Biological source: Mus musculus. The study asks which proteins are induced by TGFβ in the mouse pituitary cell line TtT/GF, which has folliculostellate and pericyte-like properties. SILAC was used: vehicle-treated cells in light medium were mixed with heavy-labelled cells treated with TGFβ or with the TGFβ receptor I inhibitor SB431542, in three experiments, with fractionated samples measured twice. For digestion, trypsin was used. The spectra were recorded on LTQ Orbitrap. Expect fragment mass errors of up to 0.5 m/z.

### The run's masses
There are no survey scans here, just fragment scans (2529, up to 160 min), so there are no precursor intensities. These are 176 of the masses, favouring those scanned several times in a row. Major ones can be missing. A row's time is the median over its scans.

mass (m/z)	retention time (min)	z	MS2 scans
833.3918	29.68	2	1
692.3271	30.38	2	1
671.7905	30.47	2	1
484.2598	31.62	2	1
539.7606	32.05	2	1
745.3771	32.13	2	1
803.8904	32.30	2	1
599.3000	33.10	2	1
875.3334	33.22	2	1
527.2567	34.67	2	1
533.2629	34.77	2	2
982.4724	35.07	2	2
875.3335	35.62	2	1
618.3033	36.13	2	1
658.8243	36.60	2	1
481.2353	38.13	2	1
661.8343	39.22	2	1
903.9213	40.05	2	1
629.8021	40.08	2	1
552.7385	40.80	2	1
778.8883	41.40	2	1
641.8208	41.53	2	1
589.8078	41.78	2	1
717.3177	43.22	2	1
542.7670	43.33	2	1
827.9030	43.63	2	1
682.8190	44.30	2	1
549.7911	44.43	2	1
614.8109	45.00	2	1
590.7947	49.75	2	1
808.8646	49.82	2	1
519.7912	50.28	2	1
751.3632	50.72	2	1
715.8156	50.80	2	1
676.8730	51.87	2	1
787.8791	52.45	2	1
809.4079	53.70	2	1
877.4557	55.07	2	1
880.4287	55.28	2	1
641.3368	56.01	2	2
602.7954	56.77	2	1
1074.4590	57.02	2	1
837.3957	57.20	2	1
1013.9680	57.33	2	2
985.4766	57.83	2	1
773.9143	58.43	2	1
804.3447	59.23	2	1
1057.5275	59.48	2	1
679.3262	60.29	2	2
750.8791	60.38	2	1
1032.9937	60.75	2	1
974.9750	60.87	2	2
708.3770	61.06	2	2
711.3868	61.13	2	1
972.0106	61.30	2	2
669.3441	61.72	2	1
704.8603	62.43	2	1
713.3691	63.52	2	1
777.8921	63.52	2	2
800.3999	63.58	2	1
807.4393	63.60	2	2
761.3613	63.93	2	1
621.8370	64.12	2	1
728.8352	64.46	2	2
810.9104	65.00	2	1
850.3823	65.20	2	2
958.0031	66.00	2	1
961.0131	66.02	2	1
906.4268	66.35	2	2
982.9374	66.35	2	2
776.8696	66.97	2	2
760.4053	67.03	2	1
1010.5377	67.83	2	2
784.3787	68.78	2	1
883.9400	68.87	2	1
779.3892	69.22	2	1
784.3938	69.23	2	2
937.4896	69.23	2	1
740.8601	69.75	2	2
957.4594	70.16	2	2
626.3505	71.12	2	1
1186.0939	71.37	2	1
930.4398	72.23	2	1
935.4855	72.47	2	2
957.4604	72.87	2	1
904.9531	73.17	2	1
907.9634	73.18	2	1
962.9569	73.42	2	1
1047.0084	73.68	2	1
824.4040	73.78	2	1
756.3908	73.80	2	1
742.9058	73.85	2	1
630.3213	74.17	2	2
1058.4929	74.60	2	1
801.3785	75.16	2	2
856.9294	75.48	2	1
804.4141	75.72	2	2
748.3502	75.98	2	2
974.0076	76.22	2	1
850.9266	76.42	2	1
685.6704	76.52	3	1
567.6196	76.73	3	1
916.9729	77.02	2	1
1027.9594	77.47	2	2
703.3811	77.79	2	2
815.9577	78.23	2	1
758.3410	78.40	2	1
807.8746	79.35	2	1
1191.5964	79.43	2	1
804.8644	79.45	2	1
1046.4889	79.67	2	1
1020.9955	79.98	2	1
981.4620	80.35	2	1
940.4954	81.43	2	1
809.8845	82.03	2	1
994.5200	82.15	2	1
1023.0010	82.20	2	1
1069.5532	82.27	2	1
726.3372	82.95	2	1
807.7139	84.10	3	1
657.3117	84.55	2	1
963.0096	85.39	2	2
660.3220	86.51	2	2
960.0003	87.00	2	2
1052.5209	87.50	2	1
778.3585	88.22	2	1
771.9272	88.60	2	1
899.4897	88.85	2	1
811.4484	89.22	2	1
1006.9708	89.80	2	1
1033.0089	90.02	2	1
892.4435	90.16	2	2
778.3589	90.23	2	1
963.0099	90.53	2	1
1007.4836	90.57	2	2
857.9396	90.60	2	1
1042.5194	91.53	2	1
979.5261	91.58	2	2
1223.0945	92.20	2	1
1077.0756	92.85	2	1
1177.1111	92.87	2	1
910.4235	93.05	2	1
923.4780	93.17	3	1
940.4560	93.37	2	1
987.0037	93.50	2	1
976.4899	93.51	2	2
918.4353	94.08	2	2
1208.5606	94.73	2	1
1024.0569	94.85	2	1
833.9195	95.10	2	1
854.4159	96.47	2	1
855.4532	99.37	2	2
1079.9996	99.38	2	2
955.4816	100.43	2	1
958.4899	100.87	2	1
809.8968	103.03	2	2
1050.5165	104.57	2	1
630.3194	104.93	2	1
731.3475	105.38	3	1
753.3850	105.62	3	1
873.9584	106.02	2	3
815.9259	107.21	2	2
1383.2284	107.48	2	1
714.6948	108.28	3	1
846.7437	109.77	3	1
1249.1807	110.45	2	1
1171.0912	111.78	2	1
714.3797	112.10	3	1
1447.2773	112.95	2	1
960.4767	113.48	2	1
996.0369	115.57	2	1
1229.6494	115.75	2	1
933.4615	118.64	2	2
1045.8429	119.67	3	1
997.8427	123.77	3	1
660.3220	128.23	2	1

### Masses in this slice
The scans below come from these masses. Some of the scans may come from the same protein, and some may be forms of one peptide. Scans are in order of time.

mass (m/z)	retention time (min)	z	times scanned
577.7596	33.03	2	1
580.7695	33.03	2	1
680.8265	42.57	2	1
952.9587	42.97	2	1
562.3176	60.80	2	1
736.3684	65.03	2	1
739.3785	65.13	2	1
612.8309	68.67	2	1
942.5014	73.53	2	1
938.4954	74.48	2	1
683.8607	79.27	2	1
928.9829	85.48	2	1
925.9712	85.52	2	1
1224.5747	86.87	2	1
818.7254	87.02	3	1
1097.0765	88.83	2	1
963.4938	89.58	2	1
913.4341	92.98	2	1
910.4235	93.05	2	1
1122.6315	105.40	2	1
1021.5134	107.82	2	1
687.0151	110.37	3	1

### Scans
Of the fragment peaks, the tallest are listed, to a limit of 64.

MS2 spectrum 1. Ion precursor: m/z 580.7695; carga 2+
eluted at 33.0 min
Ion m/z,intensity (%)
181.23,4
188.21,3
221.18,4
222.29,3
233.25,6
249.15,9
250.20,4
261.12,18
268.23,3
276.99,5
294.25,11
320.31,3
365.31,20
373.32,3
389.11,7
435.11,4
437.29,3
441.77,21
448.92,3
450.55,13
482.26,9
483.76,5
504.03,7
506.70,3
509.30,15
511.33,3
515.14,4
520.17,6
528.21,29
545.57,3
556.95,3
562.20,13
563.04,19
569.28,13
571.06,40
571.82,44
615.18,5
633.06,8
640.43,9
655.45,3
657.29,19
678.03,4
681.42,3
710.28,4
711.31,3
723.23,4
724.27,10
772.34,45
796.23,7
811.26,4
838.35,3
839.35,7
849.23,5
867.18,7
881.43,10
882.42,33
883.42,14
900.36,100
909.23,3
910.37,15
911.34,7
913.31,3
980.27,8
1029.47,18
Proposed peptide: MEQDEYALR[Label:13C(6)]
Estimated confidence: 99%
Source protein: Trifunctional enzyme subunit beta, mitochondrial (Hadhb, Q99JY0)
Ions assigned: 900.36: y7, 772.34: y6, 571.82: precursor-H2O++, 528.21: y4, 441.77: y7-H2O++, 365.31: y3, 657.29: y5, 261.12: b2, 1029.47: y8, 450.55: y7++, 294.25: y2, 640.43: y5-NH3, 980.27: b8, 633.06: b5, 796.23: b6, 504.03: b4, 389.11: b3, 867.18: b7, 615.18: b5-H2O, 849.23: b7-H2O, 181.23: y1, 511.33: y4-NH3

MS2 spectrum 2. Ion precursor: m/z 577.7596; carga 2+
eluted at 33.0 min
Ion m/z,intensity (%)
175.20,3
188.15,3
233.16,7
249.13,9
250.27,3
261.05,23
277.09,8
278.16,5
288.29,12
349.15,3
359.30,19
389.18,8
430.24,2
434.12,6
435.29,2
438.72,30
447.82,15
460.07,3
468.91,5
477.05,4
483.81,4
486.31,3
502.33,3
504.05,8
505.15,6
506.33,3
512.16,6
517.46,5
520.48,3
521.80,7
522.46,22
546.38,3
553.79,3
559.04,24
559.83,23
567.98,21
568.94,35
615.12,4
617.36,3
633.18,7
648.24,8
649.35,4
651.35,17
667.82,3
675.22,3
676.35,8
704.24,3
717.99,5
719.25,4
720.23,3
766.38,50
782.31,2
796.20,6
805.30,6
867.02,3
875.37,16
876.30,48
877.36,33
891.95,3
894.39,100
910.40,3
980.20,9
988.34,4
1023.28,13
Against scan 1, this peptide measures about 6.02 Da lighter. The peaks in common include scan 1's b2, b3, b4, b5, b6 and b8. Shifted by that mass: scan 1's y1 to 175.20, y2 to 288.29, y3 to 359.30, y4 to 522.46, y5 to 651.35.
Proposed peptide: MEQDEYALR
Estimated confidence: 99%
Source protein: Trifunctional enzyme subunit beta, mitochondrial (Hadhb, Q99JY0)
Ions assigned: 894.39: y7, 766.38: y6, 568.94: precursor-H2O++, 438.72: y7-H2O++, 261.05: b2, 522.46: y4, 359.30: y3, 651.35: y5, 447.82: y7++, 1023.28: y8, 288.29: y2, 980.20: b8, 389.18: b3, 504.05: b4, 633.18: b5, 233.16: a2, 796.20: b6, 615.12: b5-H2O, 175.20: y1, 486.31: b4-H2O

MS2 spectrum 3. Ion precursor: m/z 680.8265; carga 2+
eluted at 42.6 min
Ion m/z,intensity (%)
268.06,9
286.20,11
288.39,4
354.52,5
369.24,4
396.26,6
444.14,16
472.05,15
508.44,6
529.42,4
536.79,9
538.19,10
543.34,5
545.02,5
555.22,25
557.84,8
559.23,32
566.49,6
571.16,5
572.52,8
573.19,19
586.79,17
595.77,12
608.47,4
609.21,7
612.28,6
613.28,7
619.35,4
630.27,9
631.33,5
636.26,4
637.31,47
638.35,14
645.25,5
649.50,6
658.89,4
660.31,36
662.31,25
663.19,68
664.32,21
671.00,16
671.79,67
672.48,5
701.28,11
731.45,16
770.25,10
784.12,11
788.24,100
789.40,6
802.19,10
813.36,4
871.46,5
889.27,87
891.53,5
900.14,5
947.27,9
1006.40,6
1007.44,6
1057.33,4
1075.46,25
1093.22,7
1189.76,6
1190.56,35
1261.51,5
Proposed peptide: VADWTGATYQDK[Label:13C(6)]
Estimated confidence: 99%
Source protein: Eukaryotic translation initiation factor 3 subunit D (Eif3d, O70194)
Ions assigned: 788.24: y7, 889.27: y8, 671.79: precursor-H2O++, 660.31: y5, 1190.56: y10, 559.23: y4, 555.22: b5-H2O, 1075.46: y9, 573.19: b5, 586.79: y10-H2O++, 731.45: y6, 444.14: a4, 472.05: b4, 595.77: y10++, 784.12: b8-H2O, 286.20: b3, 701.28: b7, 538.19: y9++, 802.19: b8, 770.25: y7-H2O, 268.06: y2 or b3-H2O, 947.27: b9-H2O, 630.27: b6, 789.40: y7 M+1, 396.26: y3, 612.28: b6-H2O, 1261.51: y11, 871.46: y8-H2O, 1057.33: y9-H2O

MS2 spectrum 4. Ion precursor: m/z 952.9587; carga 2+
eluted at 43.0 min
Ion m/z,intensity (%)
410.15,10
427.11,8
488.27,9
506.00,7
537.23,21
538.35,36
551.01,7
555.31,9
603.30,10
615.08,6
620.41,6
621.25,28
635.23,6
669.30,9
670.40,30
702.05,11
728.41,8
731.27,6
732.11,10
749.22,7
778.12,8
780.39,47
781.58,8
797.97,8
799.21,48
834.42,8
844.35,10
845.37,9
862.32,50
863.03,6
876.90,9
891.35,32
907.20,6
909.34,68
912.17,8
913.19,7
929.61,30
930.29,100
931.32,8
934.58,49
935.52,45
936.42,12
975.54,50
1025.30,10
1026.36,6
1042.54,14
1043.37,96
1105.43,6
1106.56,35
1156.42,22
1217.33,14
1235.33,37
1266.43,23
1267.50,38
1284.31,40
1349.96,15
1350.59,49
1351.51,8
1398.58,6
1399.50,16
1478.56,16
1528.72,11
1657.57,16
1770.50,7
Proposed peptide: K[Label:13C(6)]LEEDQIIMEDQNC[Carbamidomethyl]K[Label:13C(6)]
Estimated confidence: 99%
Source protein: Myosin-9 (Myh9, Q8VDD5)
Ions assigned: 930.29: y7, 1043.37: y8, 975.54: b8, 862.32: b7, 1350.59: b11, 799.21: y6, 1284.31: y10, 1267.50: y10-NH3, 1106.56: b9, 621.25: b5, 1266.43: y10-H2O, 1156.42: y9, 537.23: y4-H2O, 1657.57: y13, 1478.56: b12, 1399.50: y11, 1528.72: y12, 603.30: b5-H2O, 732.11: b6-NH3, 1025.30: y8-H2O, 844.35: b7-H2O, 410.15: y3-NH3, 555.31: y4, 488.27: b8++ or b4-H2O, 876.90: b14++ or y14-H2O++, 427.11: y3, 1351.51: b11 M+1, 912.17: y7-H2O, 931.32: y7 M+1, 749.22: b6, 731.27: b6-H2O

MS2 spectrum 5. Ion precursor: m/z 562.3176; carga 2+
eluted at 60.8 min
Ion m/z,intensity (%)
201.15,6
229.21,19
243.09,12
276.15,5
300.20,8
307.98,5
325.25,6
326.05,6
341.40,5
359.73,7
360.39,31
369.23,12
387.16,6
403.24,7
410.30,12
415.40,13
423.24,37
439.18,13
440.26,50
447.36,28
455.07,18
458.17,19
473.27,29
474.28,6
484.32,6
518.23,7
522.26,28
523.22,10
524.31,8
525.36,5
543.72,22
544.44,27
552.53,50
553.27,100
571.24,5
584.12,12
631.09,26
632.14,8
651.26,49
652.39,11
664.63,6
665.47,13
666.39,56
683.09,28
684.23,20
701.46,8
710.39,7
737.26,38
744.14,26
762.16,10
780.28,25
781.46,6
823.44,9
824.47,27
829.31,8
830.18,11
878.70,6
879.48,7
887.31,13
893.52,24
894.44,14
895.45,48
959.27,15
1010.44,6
Proposed peptide: LDASAILDTAK[Label:13C(6)]
Estimated confidence: 99%
Source protein: Leucine-rich PPR motif-containing protein, mitochondrial (Lrpprc, Q6PB66)
Ions assigned: 666.39: y6, 440.26: y4, 895.45: y9, 737.26: y7, 824.47: y8, 229.21: b2, 458.17: b5, 369.23: y7++ or b4-H2O, 300.20: b3, 387.16: b4, 201.15: a2, 1010.44: y10, 325.25: y3, 571.24: b6

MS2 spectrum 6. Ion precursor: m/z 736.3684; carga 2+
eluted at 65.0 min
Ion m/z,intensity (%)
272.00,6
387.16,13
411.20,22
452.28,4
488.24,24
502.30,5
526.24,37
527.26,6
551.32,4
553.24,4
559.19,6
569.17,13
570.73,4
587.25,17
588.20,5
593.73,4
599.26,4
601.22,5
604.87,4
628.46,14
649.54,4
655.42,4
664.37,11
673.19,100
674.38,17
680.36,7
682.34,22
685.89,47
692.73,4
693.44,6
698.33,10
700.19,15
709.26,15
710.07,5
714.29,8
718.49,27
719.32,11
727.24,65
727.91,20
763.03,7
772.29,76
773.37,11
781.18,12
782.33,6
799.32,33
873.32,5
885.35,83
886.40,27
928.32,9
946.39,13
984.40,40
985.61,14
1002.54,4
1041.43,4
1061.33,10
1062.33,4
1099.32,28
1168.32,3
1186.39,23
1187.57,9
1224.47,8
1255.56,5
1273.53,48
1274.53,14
Proposed peptide: TPSSDVLVFDYTK
Estimated confidence: 99%
Source protein: Histone-binding protein RBBP4 (Rbbp4, Q60972) (or a close relative)
Ions assigned: 673.19: y5, 885.35: y7, 772.29: y6, 727.24: precursor-H2O++, 1273.53: y11, 685.89: y12++, 984.40: y8, 526.24: y4, 799.32: b8, 1099.32: y9, 886.40: y7 M+1, 488.24: b5, 1186.39: y10, 682.34: b7-H2O, 411.20: y3, 587.25: b6, 674.38: y5 M+1, 700.19: b7, 628.46: y11-H2O++, 1274.53: y11 M+1, 946.39: b9, 569.17: b6-H2O, 781.18: b8-H2O, 773.37: y6 M+1, 1061.33: b10, 1187.57: y10 M+1, 928.32: b9-H2O, 1224.47: b11, 559.19: a6, 527.26: y4 M+1, 782.33: b8-H2O M+1, 588.20: b6 M+1, 1255.56: y11-H2O, 593.73: y10++, 1062.33: b10 M+1

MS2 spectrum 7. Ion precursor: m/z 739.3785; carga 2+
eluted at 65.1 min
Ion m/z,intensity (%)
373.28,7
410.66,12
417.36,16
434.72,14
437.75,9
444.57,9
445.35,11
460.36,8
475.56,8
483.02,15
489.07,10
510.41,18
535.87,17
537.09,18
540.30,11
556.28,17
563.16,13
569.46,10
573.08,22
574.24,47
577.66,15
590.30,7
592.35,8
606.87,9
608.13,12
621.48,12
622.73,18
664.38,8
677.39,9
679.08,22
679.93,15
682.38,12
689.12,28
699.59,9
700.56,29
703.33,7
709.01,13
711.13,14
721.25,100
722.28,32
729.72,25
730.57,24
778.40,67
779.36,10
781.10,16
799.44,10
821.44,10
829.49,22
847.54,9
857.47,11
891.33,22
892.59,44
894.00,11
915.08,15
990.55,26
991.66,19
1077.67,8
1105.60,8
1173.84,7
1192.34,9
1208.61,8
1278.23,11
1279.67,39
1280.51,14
Compared with scan 6, this peptide measures about 6.02 Da heavier. Shared peaks include that scan's b8. Moved by the same mass: scan 6's y3 to 417.36, y6 to 778.40, y7 to 891.33, y8 to 990.55, y9 to 1105.60.
Proposed peptide: TPSSDVLVFDYTK[Label:13C(6)]
Estimated confidence: 99%
Source protein: Histone-binding protein RBBP4 (Rbbp4, Q60972) (or a close relative)
Ions assigned: 778.40: y6, 1279.67: y11, 689.12: y12++, 990.55: y8, 891.33: y7, 991.66: y8 M+1, 417.36: y3, 1280.51: y11 M+1, 682.38: b7-H2O, 779.36: y6 M+1, 799.44: b8, 1105.60: y9, 373.28: b4

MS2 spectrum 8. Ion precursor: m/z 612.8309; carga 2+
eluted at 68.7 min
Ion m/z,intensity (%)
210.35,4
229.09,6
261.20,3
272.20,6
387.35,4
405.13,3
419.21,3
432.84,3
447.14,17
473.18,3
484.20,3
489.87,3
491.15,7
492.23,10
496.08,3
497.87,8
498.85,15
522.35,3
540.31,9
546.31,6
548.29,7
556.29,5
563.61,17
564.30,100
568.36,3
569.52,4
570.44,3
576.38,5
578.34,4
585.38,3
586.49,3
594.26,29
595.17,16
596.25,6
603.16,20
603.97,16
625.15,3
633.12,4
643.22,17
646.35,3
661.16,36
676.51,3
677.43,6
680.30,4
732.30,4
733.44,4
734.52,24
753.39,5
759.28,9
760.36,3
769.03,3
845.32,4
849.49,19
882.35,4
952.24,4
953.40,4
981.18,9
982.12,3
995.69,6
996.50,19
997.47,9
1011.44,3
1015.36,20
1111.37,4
Proposed peptide: LDFDGLPSGIGK[Label:13C(6)]
Estimated confidence: 99%
Source protein: Protein flightless-1 homolog (Flii, Q9JJ28)
Ions assigned: 564.30: y6, 661.16: b6, 734.52: y8, 1015.36: b10, 996.50: y10, 849.49: y9, 643.22: b6-H2O, 498.85: y10++, 548.29: b5, 491.15: b4, 546.31: y6-H2O, 229.09: b2, 677.43: y7, 556.29: y11++, 845.32: b8, 473.18: b4-H2O

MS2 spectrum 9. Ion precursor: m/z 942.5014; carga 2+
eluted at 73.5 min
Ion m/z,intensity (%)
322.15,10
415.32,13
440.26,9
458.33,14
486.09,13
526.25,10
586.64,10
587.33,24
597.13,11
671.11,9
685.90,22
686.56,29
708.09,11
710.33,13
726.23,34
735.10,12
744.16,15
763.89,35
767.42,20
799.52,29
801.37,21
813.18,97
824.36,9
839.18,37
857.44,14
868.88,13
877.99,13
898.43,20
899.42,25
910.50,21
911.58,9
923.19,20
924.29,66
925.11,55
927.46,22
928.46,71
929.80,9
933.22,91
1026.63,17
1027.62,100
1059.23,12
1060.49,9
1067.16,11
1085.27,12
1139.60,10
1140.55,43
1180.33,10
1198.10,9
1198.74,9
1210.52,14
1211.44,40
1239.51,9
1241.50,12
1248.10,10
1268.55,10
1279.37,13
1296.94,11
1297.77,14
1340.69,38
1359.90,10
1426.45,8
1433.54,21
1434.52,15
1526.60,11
Proposed peptide: EEVGEEAIVELVENGK[Label:13C(6)]K[Label:13C(6)]
Estimated confidence: 99%
Source protein: Myosin-9 (Myh9, Q8VDD5)
Ions assigned: 1027.62: y9, 813.18: y15++, 933.22: precursor-H2O++, 928.46: y8, 1140.55: y10, 1211.44: y11, 1340.69: y12, 839.18: b8-H2O, 763.89: y14++, 726.23: b7-H2O, 799.52: y7, 686.56: y6, 587.33: y5, 910.50: y8-H2O, 744.16: b7, 857.44: b8, 458.33: y4, 1297.77: b12, 415.32: b4, 877.99: y16++, 1085.27: b10, 1526.60: y14, 526.25: b5-H2O, 671.11: y12++, 911.58: y8-H2O M+1, 440.26: y4-H2O, 1426.45: b13

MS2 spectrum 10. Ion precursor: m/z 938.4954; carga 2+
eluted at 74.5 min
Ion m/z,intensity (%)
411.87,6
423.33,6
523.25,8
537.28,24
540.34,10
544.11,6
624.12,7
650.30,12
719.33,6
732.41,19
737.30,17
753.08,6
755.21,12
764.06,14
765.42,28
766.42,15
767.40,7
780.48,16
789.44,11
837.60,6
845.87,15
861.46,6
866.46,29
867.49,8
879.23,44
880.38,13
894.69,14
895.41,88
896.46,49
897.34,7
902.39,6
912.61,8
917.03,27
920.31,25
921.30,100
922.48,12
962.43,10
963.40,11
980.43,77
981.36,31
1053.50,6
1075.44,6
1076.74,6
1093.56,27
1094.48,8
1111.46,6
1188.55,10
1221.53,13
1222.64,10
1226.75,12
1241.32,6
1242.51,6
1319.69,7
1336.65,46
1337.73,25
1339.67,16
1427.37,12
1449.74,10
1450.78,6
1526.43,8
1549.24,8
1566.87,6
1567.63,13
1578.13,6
Proposed peptide: ANLQIDQINTDLNLER[Label:13C(6)]
Estimated confidence: 99%
Source protein: Myosin-9 (Myh9, Q8VDD5)
Ions assigned: 980.43: y8, 1336.65: y11, 981.36: y8 M+1, 866.46: y7, 765.42: y6, 1093.56: y9 or b10-H2O, 1337.73: y11 M+1, 537.28: y4, 1339.67: b12, 780.48: y13-H2O++, 845.87: y14++, 1221.53: y10, 650.30: y5, 789.44: y13++, 963.40: y8-NH3, 962.43: y8-H2O, 1222.64: y10 M+1, 1449.74: y12, 540.34: b5, 867.49: y7 M+1, 523.25: b5-NH3, 1319.69: y11-NH3, 1075.44: y9-H2O, 1450.78: y12 M+1, 1111.46: b10, 1566.87: b14, 423.33: y3

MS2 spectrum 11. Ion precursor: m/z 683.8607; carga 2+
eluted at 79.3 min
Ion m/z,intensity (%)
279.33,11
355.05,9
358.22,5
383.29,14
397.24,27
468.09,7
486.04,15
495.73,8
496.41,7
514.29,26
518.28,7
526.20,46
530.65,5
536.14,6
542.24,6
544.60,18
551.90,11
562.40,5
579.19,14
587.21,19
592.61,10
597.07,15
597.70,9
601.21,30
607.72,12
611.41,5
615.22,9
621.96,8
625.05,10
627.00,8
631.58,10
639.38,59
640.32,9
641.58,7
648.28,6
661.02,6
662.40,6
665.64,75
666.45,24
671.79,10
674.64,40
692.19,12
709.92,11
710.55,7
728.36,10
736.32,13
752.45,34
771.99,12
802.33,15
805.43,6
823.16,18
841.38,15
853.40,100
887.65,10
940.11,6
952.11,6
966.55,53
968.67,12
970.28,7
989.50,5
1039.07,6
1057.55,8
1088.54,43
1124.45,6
Proposed peptide: EGDVLTLLESER[Label:13C(6)]
Estimated confidence: 99%
Source protein: Small ribosomal subunit protein eS28 (Rps28, P62858)
Ions assigned: 853.40: y7, 639.38: y5, 966.55: y8, 526.20: y4, 674.64: precursor-H2O++, 752.45: y6, 397.24: y3, 514.29: b5, 841.38: b8, 728.36: b7, 640.32: y5 M+1, 615.22: b6, 1057.55: b10

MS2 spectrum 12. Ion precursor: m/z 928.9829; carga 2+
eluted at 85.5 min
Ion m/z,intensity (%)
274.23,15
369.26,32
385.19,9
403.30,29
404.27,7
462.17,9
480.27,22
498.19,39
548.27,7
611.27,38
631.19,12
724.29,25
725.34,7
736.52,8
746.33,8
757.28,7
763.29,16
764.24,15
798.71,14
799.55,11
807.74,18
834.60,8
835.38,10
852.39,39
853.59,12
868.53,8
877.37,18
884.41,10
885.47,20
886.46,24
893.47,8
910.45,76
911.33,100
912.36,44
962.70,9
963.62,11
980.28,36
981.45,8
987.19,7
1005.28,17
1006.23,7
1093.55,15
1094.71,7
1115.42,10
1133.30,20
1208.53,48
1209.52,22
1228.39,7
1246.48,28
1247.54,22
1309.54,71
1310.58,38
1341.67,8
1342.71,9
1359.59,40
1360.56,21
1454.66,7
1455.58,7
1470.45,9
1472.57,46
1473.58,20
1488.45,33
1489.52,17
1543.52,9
Proposed peptide: LEAAYTDLQQILESEK[Label:13C(6)]
Estimated confidence: 99%
Source protein: Tubulin-specific chaperone A (Tbca, P48428)
Ions assigned: 1309.54: y11, 1208.53: y10, 1472.57: y12, 1359.59: b12, 498.19: y4, 852.39: y7, 1310.58: y11 M+1, 611.27: y5, 980.28: y8, 1488.45: b13, 369.26: y3, 1246.48: b11, 724.29: y6, 1247.54: b11 M+1, 1209.52: y10 M+1, 480.27: y4-H2O, 1360.56: b12 M+1, 1473.58: y12 M+1, 1133.30: b10, 877.37: b8, 807.74: y14++, 1005.28: b9, 1489.52: b13 M+1, 763.29: y13-H2O++, 1093.55: y9, 631.19: b6-H2O, 835.38: y7-NH3, 1115.42: b10-H2O, 1342.71: b12-NH3, 385.19: b4, 1543.52: y13, 1341.67: b12-H2O, 746.33: b7-H2O, 981.45: y8 M+1, 1006.23: b9 M+1, 1094.71: y9 M+1, 1228.39: b11-H2O, 1455.58: y12-NH3, 548.27: b5, 1454.66: y12-H2O, 987.19: b9-H2O, 725.34: y6 M+1

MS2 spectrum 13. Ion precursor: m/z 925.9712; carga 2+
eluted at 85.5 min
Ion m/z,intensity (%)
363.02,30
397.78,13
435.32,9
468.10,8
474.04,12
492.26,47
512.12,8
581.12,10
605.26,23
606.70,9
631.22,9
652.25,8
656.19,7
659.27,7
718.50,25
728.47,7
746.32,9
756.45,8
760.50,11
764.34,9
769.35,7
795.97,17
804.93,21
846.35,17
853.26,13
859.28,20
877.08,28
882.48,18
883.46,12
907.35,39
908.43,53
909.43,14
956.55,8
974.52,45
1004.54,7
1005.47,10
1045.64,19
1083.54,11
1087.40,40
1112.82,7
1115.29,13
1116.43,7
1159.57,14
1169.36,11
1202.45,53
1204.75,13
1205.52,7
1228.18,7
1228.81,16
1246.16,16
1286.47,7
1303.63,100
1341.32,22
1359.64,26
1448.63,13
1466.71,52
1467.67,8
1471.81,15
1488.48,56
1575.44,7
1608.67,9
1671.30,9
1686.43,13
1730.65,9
Against scan 12, this peptide measures about 6.02 Da lighter. The peaks in common include that scan's b9, b12 and b13. Shifted by that mass: scan 12's y3 to 363.02, y4 to 492.26, y5 to 605.26, y6 to 718.50, y7 to 846.35.
Proposed peptide: LEAAYTDLQQILESEK
Estimated confidence: 99%
Source protein: Tubulin-specific chaperone A (Tbca, P48428)
Ions assigned: 1303.63: y11, 1488.48: b13, 1202.45: y10, 1466.71: y12, 492.26: y4, 974.52: y8, 1087.40: y9, 363.02: y3, 1359.64: b12, 718.50: y6, 605.26: y5, 804.93: y14++, 859.28: b8-H2O, 846.35: y7, 795.97: y14-H2O++, 1448.63: y12-H2O, 474.04: y4-H2O, 760.50: y13-H2O++, 1005.47: b9, 764.34: b7, 1608.67: y14, 631.22: b6-H2O, 746.32: b7-H2O, 652.25: y11++, 1467.67: y12 M+1, 956.55: y8-H2O, 1286.47: y11-NH3, 769.35: y13++

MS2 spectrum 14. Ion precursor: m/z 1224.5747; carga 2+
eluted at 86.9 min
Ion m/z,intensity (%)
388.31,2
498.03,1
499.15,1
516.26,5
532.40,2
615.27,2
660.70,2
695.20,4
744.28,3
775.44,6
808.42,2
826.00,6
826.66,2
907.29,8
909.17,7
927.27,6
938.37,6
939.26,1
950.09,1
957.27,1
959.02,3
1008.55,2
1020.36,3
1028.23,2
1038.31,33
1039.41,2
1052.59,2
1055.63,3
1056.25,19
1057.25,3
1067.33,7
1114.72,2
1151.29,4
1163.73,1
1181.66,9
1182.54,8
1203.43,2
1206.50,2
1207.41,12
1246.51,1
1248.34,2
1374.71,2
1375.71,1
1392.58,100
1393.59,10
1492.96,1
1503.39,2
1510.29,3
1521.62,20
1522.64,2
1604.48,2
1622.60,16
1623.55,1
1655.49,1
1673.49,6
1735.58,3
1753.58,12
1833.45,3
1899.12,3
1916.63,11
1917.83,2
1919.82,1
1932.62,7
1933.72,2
Proposed peptide: GFEVVYMTEPIDEYC[Carbamidomethyl]VQQLK
Estimated confidence: 99%
Source protein: Heat shock protein HSP 90-beta (Hsp90ab1, P11499)
Ions assigned: 1392.58: y11, 1038.31: b9-H2O, 1521.62: y12, 1056.25: b9, 1622.60: y13, 1753.58: y14, 1916.63: y15, 1393.59: y11 M+1, 1932.62: b16, 909.17: b8-H2O, 1067.33: y8, 938.37: y7, 927.27: b8, 826.00: b7, 1673.49: b14, 775.44: y6, 516.26: y4, 695.20: b6, 1057.25: b9 M+1, 1510.29: b13, 959.02: y15++, 1833.45: b15, 1735.58: y14-H2O, 1933.72: b16 M+1, 1374.71: y11-H2O, 1522.64: y12 M+1, 615.27: y5, 1039.41: b9-H2O M+1, 1623.55: y13 M+1, 939.26: y7 M+1, 1375.71: y11-H2O M+1

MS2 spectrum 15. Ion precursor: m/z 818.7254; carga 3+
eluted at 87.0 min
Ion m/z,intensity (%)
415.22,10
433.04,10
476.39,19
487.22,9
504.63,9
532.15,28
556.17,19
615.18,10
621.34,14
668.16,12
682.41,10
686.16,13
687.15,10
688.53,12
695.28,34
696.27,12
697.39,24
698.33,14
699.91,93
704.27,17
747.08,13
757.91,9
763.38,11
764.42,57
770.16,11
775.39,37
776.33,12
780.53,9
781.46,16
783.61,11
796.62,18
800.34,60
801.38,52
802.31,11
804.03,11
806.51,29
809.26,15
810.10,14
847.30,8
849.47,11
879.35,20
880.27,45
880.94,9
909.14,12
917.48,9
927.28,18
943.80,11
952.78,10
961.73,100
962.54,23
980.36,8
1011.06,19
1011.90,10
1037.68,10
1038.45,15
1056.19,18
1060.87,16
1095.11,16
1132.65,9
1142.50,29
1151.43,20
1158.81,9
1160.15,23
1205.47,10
Compared with scan 14, this peptide measures about 6.02 Da heavier. Shared peaks include that scan's b6 and b8. Moved by the same mass, divided by the ion's charge: that scan's y5 to 621.34, y6 to 781.46, y15++ to 961.73.
Proposed peptide: GFEVVYMTEPIDEYC[Carbamidomethyl]VQQLK[Label:13C(6)]
Estimated confidence: 90%
Source protein: Heat shock protein HSP 90-beta (Hsp90ab1, P11499)
Ions assigned: 961.73: y15++, 699.91: y11++, 764.42: y12++, 880.27: y14++, 695.28: b6, 532.15: b5, 1151.43: b19++, 927.28: b8, 1095.11: b18++, 781.46: y6, 1060.87: y17++, 621.34: y5, 696.27: b6 M+1, 433.04: b4, 917.48: b15++

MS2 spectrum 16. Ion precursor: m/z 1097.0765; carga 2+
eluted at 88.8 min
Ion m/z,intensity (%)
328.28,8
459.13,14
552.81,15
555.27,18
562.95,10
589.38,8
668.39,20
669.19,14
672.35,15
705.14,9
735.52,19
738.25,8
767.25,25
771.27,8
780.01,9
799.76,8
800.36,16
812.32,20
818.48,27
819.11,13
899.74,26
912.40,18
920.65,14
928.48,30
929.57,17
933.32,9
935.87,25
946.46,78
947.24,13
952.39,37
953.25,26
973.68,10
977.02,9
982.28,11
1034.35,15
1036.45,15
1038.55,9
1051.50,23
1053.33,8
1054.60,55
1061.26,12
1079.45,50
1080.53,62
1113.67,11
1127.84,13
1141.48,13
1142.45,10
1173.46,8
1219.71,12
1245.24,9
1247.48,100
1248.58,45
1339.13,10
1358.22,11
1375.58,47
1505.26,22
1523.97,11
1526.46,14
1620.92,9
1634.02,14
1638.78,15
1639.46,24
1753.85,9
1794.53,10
Proposed peptide: ASAFALQEQPVVNAVIDDATK[Label:13C(6)]
Estimated confidence: 99%
Source protein: Dihydrolipoyllysine-residue succinyltransferase component of 2-oxoglutarate dehydrogenase complex, mitochondrial (Dlst, Q9D2G2)
Ions assigned: 1247.48: y12, 946.46: b9, 1375.58: y13, 1248.58: y12 M+1, 952.39: y9, 928.48: b9-H2O, 818.48: b8, 953.25: y9 M+1, 767.25: y7, 1051.50: y10, 668.39: y6, 555.27: y5, 929.57: b9-H2O M+1, 800.36: b8-H2O, 1638.78: b16, 672.35: b7-NH3, 1620.92: b16-H2O, 1753.85: b17

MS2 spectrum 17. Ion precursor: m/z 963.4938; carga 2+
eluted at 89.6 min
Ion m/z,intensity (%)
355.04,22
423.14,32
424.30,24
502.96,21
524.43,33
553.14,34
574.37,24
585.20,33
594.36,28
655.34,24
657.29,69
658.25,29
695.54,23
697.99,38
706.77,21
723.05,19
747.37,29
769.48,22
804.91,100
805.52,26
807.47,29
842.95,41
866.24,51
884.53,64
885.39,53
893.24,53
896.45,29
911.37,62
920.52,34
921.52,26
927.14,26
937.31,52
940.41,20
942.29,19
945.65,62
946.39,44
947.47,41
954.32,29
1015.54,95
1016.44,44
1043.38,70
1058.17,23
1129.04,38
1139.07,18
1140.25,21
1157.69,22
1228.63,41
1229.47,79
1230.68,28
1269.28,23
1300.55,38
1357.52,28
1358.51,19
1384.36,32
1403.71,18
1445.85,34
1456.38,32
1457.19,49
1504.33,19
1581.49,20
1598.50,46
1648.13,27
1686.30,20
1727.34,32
Proposed peptide: ELVQVQTLMDNMTLER[Label:13C(6)]
Estimated confidence: 99%
Source protein: Early endosome antigen 1 (Eea1, Q8BL66)
Ions assigned: 1015.54: y8, 1229.47: y10, 884.53: y7, 1016.44: y8 M+1, 524.43: y4, 423.14: y3, 954.32: precursor-H2O++, 1357.52: y11, 655.34: y5, 769.48: y6, 1157.69: b10, 1358.51: y11 M+1

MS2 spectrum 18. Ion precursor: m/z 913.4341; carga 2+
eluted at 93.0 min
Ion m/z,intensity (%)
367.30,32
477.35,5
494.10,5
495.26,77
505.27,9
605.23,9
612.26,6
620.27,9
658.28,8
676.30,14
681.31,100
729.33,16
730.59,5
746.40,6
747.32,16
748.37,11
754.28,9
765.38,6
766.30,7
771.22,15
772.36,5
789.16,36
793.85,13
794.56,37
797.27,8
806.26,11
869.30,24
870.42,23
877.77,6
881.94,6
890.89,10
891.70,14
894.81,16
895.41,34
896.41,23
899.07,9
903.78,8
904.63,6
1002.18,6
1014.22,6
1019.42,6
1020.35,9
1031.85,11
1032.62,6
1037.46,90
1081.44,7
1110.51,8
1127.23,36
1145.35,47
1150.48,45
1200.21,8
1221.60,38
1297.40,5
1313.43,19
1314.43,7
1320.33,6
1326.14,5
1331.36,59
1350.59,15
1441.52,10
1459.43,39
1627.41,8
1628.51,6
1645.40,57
Proposed peptide: MTDQEAIQDLWQWR[Label:13C(6)]
Estimated confidence: 99%
Source protein: Nucleophosmin (Npm1, Q61937)
Ions assigned: 681.31: y4, 1037.46: y7, 495.26: y3, 1331.36: b11, 1145.35: b10, 1150.48: y8, 1459.43: b12, 1221.60: y9, 794.56: y5, 789.16: b7, 367.30: y2, 1313.43: b11-H2O, 771.22: b7-H2O, 1350.59: y10, 676.30: b6, 1441.52: b12-H2O, 1020.35: y7-NH3, 605.23: b5, 658.28: b6-H2O, 797.27: y12++, 1019.42: y7-H2O, 1014.22: b9-H2O, 477.35: y3-H2O

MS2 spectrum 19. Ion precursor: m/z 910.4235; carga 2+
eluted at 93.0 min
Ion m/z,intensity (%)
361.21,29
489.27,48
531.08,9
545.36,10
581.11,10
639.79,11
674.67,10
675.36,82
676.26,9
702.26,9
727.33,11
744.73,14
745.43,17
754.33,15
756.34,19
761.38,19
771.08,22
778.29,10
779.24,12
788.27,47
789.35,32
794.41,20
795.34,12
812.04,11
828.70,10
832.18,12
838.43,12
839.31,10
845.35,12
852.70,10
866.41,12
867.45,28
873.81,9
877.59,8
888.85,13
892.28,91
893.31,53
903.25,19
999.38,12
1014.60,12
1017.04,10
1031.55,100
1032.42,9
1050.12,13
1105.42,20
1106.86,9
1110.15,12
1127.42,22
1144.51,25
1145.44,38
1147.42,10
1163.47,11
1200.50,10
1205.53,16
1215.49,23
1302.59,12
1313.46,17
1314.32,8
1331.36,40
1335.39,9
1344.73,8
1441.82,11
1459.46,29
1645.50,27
Against scan 18, this peptide measures about 6.02 Da lighter. The peaks in common include that scan's b10, b11 and b12. Shifted by that mass: that scan's y2 to 361.21, y3 to 489.27, y4 to 675.36, y5 to 788.27, y7 to 1031.55.
Proposed peptide: MTDQEAIQDLWQWR
Estimated confidence: 99%
Source protein: Nucleophosmin (Npm1, Q61937)
Ions assigned: 1031.55: y7, 675.36: y4, 489.27: y3, 788.27: y5, 1331.36: b11, 1145.44: b10, 1459.46: b12, 361.21: y2, 1645.50: b13, 1144.51: y8, 1215.49: y9, 1127.42: b10-H2O or y8-NH3, 794.41: y12++, 903.25: y6, 1313.46: b11-H2O, 1314.32: b11-H2O M+1, 1344.73: y10

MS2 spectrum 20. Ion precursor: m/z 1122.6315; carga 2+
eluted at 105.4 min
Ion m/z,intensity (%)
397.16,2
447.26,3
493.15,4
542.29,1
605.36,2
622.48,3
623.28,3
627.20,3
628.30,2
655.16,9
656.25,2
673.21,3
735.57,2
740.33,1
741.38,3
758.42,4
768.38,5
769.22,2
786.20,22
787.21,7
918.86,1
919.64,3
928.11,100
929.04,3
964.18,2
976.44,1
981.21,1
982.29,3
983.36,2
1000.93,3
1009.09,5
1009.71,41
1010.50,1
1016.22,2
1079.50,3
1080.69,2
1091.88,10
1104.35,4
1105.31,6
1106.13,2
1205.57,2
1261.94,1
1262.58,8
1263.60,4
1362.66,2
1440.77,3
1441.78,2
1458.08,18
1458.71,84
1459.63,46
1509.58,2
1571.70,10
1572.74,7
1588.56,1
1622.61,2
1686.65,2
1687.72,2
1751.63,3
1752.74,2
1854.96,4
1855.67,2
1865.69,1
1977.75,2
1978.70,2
Proposed peptide: LLYPADIPVGNDQLLELLNK[Label:13C(6)]
Estimated confidence: 99%
Source protein: Periostin (Postn, Q62009)
Ions assigned: 928.11: y17++, 1458.71: y13, 1459.63: y13 M+1, 1009.71: y18++, 786.20: b7, 1091.88: y9, 1571.70: y14, 655.16: b6-H2O, 1262.58: y11, 1572.74: y14 M+1, 787.21: b7 M+1, 768.38: b7-H2O, 1854.96: y17, 758.42: a7, 1263.60: y11 M+1, 493.15: y4, 673.21: b6, 982.29: b9, 1751.63: b16, 1440.77: y13-H2O, 769.22: b7-H2O M+1, 1687.72: y15 M+1, 1622.61: b15, 1686.65: y15, 1205.57: y10, 1752.74: b16 M+1, 656.25: b6-H2O M+1, 1509.58: b14, 983.36: b9 M+1, 976.44: y8

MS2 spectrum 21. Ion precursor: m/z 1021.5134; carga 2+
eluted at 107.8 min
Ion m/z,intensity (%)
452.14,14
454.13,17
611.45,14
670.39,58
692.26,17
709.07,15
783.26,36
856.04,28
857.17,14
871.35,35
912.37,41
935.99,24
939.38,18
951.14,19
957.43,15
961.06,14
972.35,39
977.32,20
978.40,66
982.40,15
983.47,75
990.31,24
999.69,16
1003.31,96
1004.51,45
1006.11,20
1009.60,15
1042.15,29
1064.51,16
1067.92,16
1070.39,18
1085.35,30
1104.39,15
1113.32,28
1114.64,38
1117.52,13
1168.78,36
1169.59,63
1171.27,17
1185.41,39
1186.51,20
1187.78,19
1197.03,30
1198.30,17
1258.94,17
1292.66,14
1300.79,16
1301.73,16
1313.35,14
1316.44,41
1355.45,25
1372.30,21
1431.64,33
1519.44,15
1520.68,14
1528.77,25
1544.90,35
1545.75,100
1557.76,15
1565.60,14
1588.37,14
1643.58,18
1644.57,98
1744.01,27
Proposed peptide: LNAVVNDFWAEISESVDK[Label:13C(6)]
Estimated confidence: 99%
Source protein: 26S proteasome non-ATPase regulatory subunit 1 (Psmd1, Q3TXS7)
Ions assigned: 1545.75: y13, 1644.57: y14, 983.47: y9, 1169.59: y10, 670.39: y6, 1316.44: y11, 912.37: y8, 783.26: y7, 1431.64: y12, 1744.01: y15, 454.13: y4, 611.45: b6

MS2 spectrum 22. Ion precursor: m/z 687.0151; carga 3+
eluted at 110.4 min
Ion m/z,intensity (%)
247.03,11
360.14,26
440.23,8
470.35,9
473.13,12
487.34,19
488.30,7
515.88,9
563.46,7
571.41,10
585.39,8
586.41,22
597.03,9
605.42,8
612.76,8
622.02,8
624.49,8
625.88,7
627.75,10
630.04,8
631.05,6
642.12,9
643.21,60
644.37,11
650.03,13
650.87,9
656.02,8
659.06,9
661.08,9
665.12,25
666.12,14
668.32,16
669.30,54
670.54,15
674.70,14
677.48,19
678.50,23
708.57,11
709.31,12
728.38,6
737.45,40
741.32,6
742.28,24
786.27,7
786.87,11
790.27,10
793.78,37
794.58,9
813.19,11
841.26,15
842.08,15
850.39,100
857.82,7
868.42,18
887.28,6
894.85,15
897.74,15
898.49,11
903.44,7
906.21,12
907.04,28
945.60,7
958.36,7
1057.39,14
Proposed peptide: DMIILPEMVGSMVGVYNGK[Label:13C(6)]
Estimated confidence: 90%
Source protein: Small ribosomal subunit protein uS19 (Rps15, P62843)
Ions assigned: 850.39: y16++, 643.21: y6, 737.45: y14++ or b14++, 793.78: y15++, 907.04: y17++, 360.14: b3, 742.28: y7, 586.41: y5 or b5, 487.34: y4, 868.42: b16++, 473.13: b4, 247.03: b2, 786.87: b15++, 644.37: y6 M+1, 470.35: y4-NH3, 624.49: y12++, 488.30: y4 M+1

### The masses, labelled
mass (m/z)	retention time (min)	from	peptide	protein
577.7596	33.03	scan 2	MEQDEYALR	Hadhb
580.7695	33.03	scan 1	MEQDEYALR[Label:13C(6)]	Hadhb
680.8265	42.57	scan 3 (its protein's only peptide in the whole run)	VADWTGATYQDK[Label:13C(6)]	Eif3d (rests on one peptide)
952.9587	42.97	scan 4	K[Label:13C(6)]LEEDQIIMEDQNC[Carbamidomethyl]K[Label:13C(6)]	Myh9
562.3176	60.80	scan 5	LDASAILDTAK[Label:13C(6)]	Lrpprc
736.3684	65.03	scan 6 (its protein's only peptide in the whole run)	TPSSDVLVFDYTK	Rbbp4 (or a close relative) (rests on one peptide)
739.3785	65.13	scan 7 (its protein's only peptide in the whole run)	TPSSDVLVFDYTK[Label:13C(6)]	Rbbp4 (or a close relative) (rests on one peptide)
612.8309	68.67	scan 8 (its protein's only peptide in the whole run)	LDFDGLPSGIGK[Label:13C(6)]	Flii (rests on one peptide)
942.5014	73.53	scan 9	EEVGEEAIVELVENGK[Label:13C(6)]K[Label:13C(6)]	Myh9
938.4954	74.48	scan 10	ANLQIDQINTDLNLER[Label:13C(6)]	Myh9
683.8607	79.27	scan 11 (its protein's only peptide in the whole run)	EGDVLTLLESER[Label:13C(6)]	Rps28 (rests on one peptide)
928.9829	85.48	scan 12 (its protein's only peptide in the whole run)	LEAAYTDLQQILESEK[Label:13C(6)]	Tbca (rests on one peptide)
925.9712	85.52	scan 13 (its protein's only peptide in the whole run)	LEAAYTDLQQILESEK	Tbca (rests on one peptide)
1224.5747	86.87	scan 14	GFEVVYMTEPIDEYC[Carbamidomethyl]VQQLK	Hsp90ab1
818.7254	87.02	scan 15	GFEVVYMTEPIDEYC[Carbamidomethyl]VQQLK[Label:13C(6)]	Hsp90ab1
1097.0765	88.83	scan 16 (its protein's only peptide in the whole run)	ASAFALQEQPVVNAVIDDATK[Label:13C(6)]	Dlst (rests on one peptide)
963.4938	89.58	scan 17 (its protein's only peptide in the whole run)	ELVQVQTLMDNMTLER[Label:13C(6)]	Eea1 (rests on one peptide)
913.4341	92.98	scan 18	MTDQEAIQDLWQWR[Label:13C(6)]	Npm1
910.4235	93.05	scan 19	MTDQEAIQDLWQWR	Npm1
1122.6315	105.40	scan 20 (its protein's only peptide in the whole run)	LLYPADIPVGNDQLLELLNK[Label:13C(6)]	Postn (rests on one peptide)
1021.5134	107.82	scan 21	LNAVVNDFWAEISESVDK[Label:13C(6)]	Psmd1
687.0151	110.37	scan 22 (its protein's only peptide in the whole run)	DMIILPEMVGSMVGVYNGK[Label:13C(6)]	Rps15 (rests on one peptide)

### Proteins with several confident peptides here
- Scans 4, 9 and 10: 3 peptides of Myosin-9 (Myh9, Q8VDD5). These scans cover residues 48-64, 975-989 and 1755-1770 of its 1960 residues.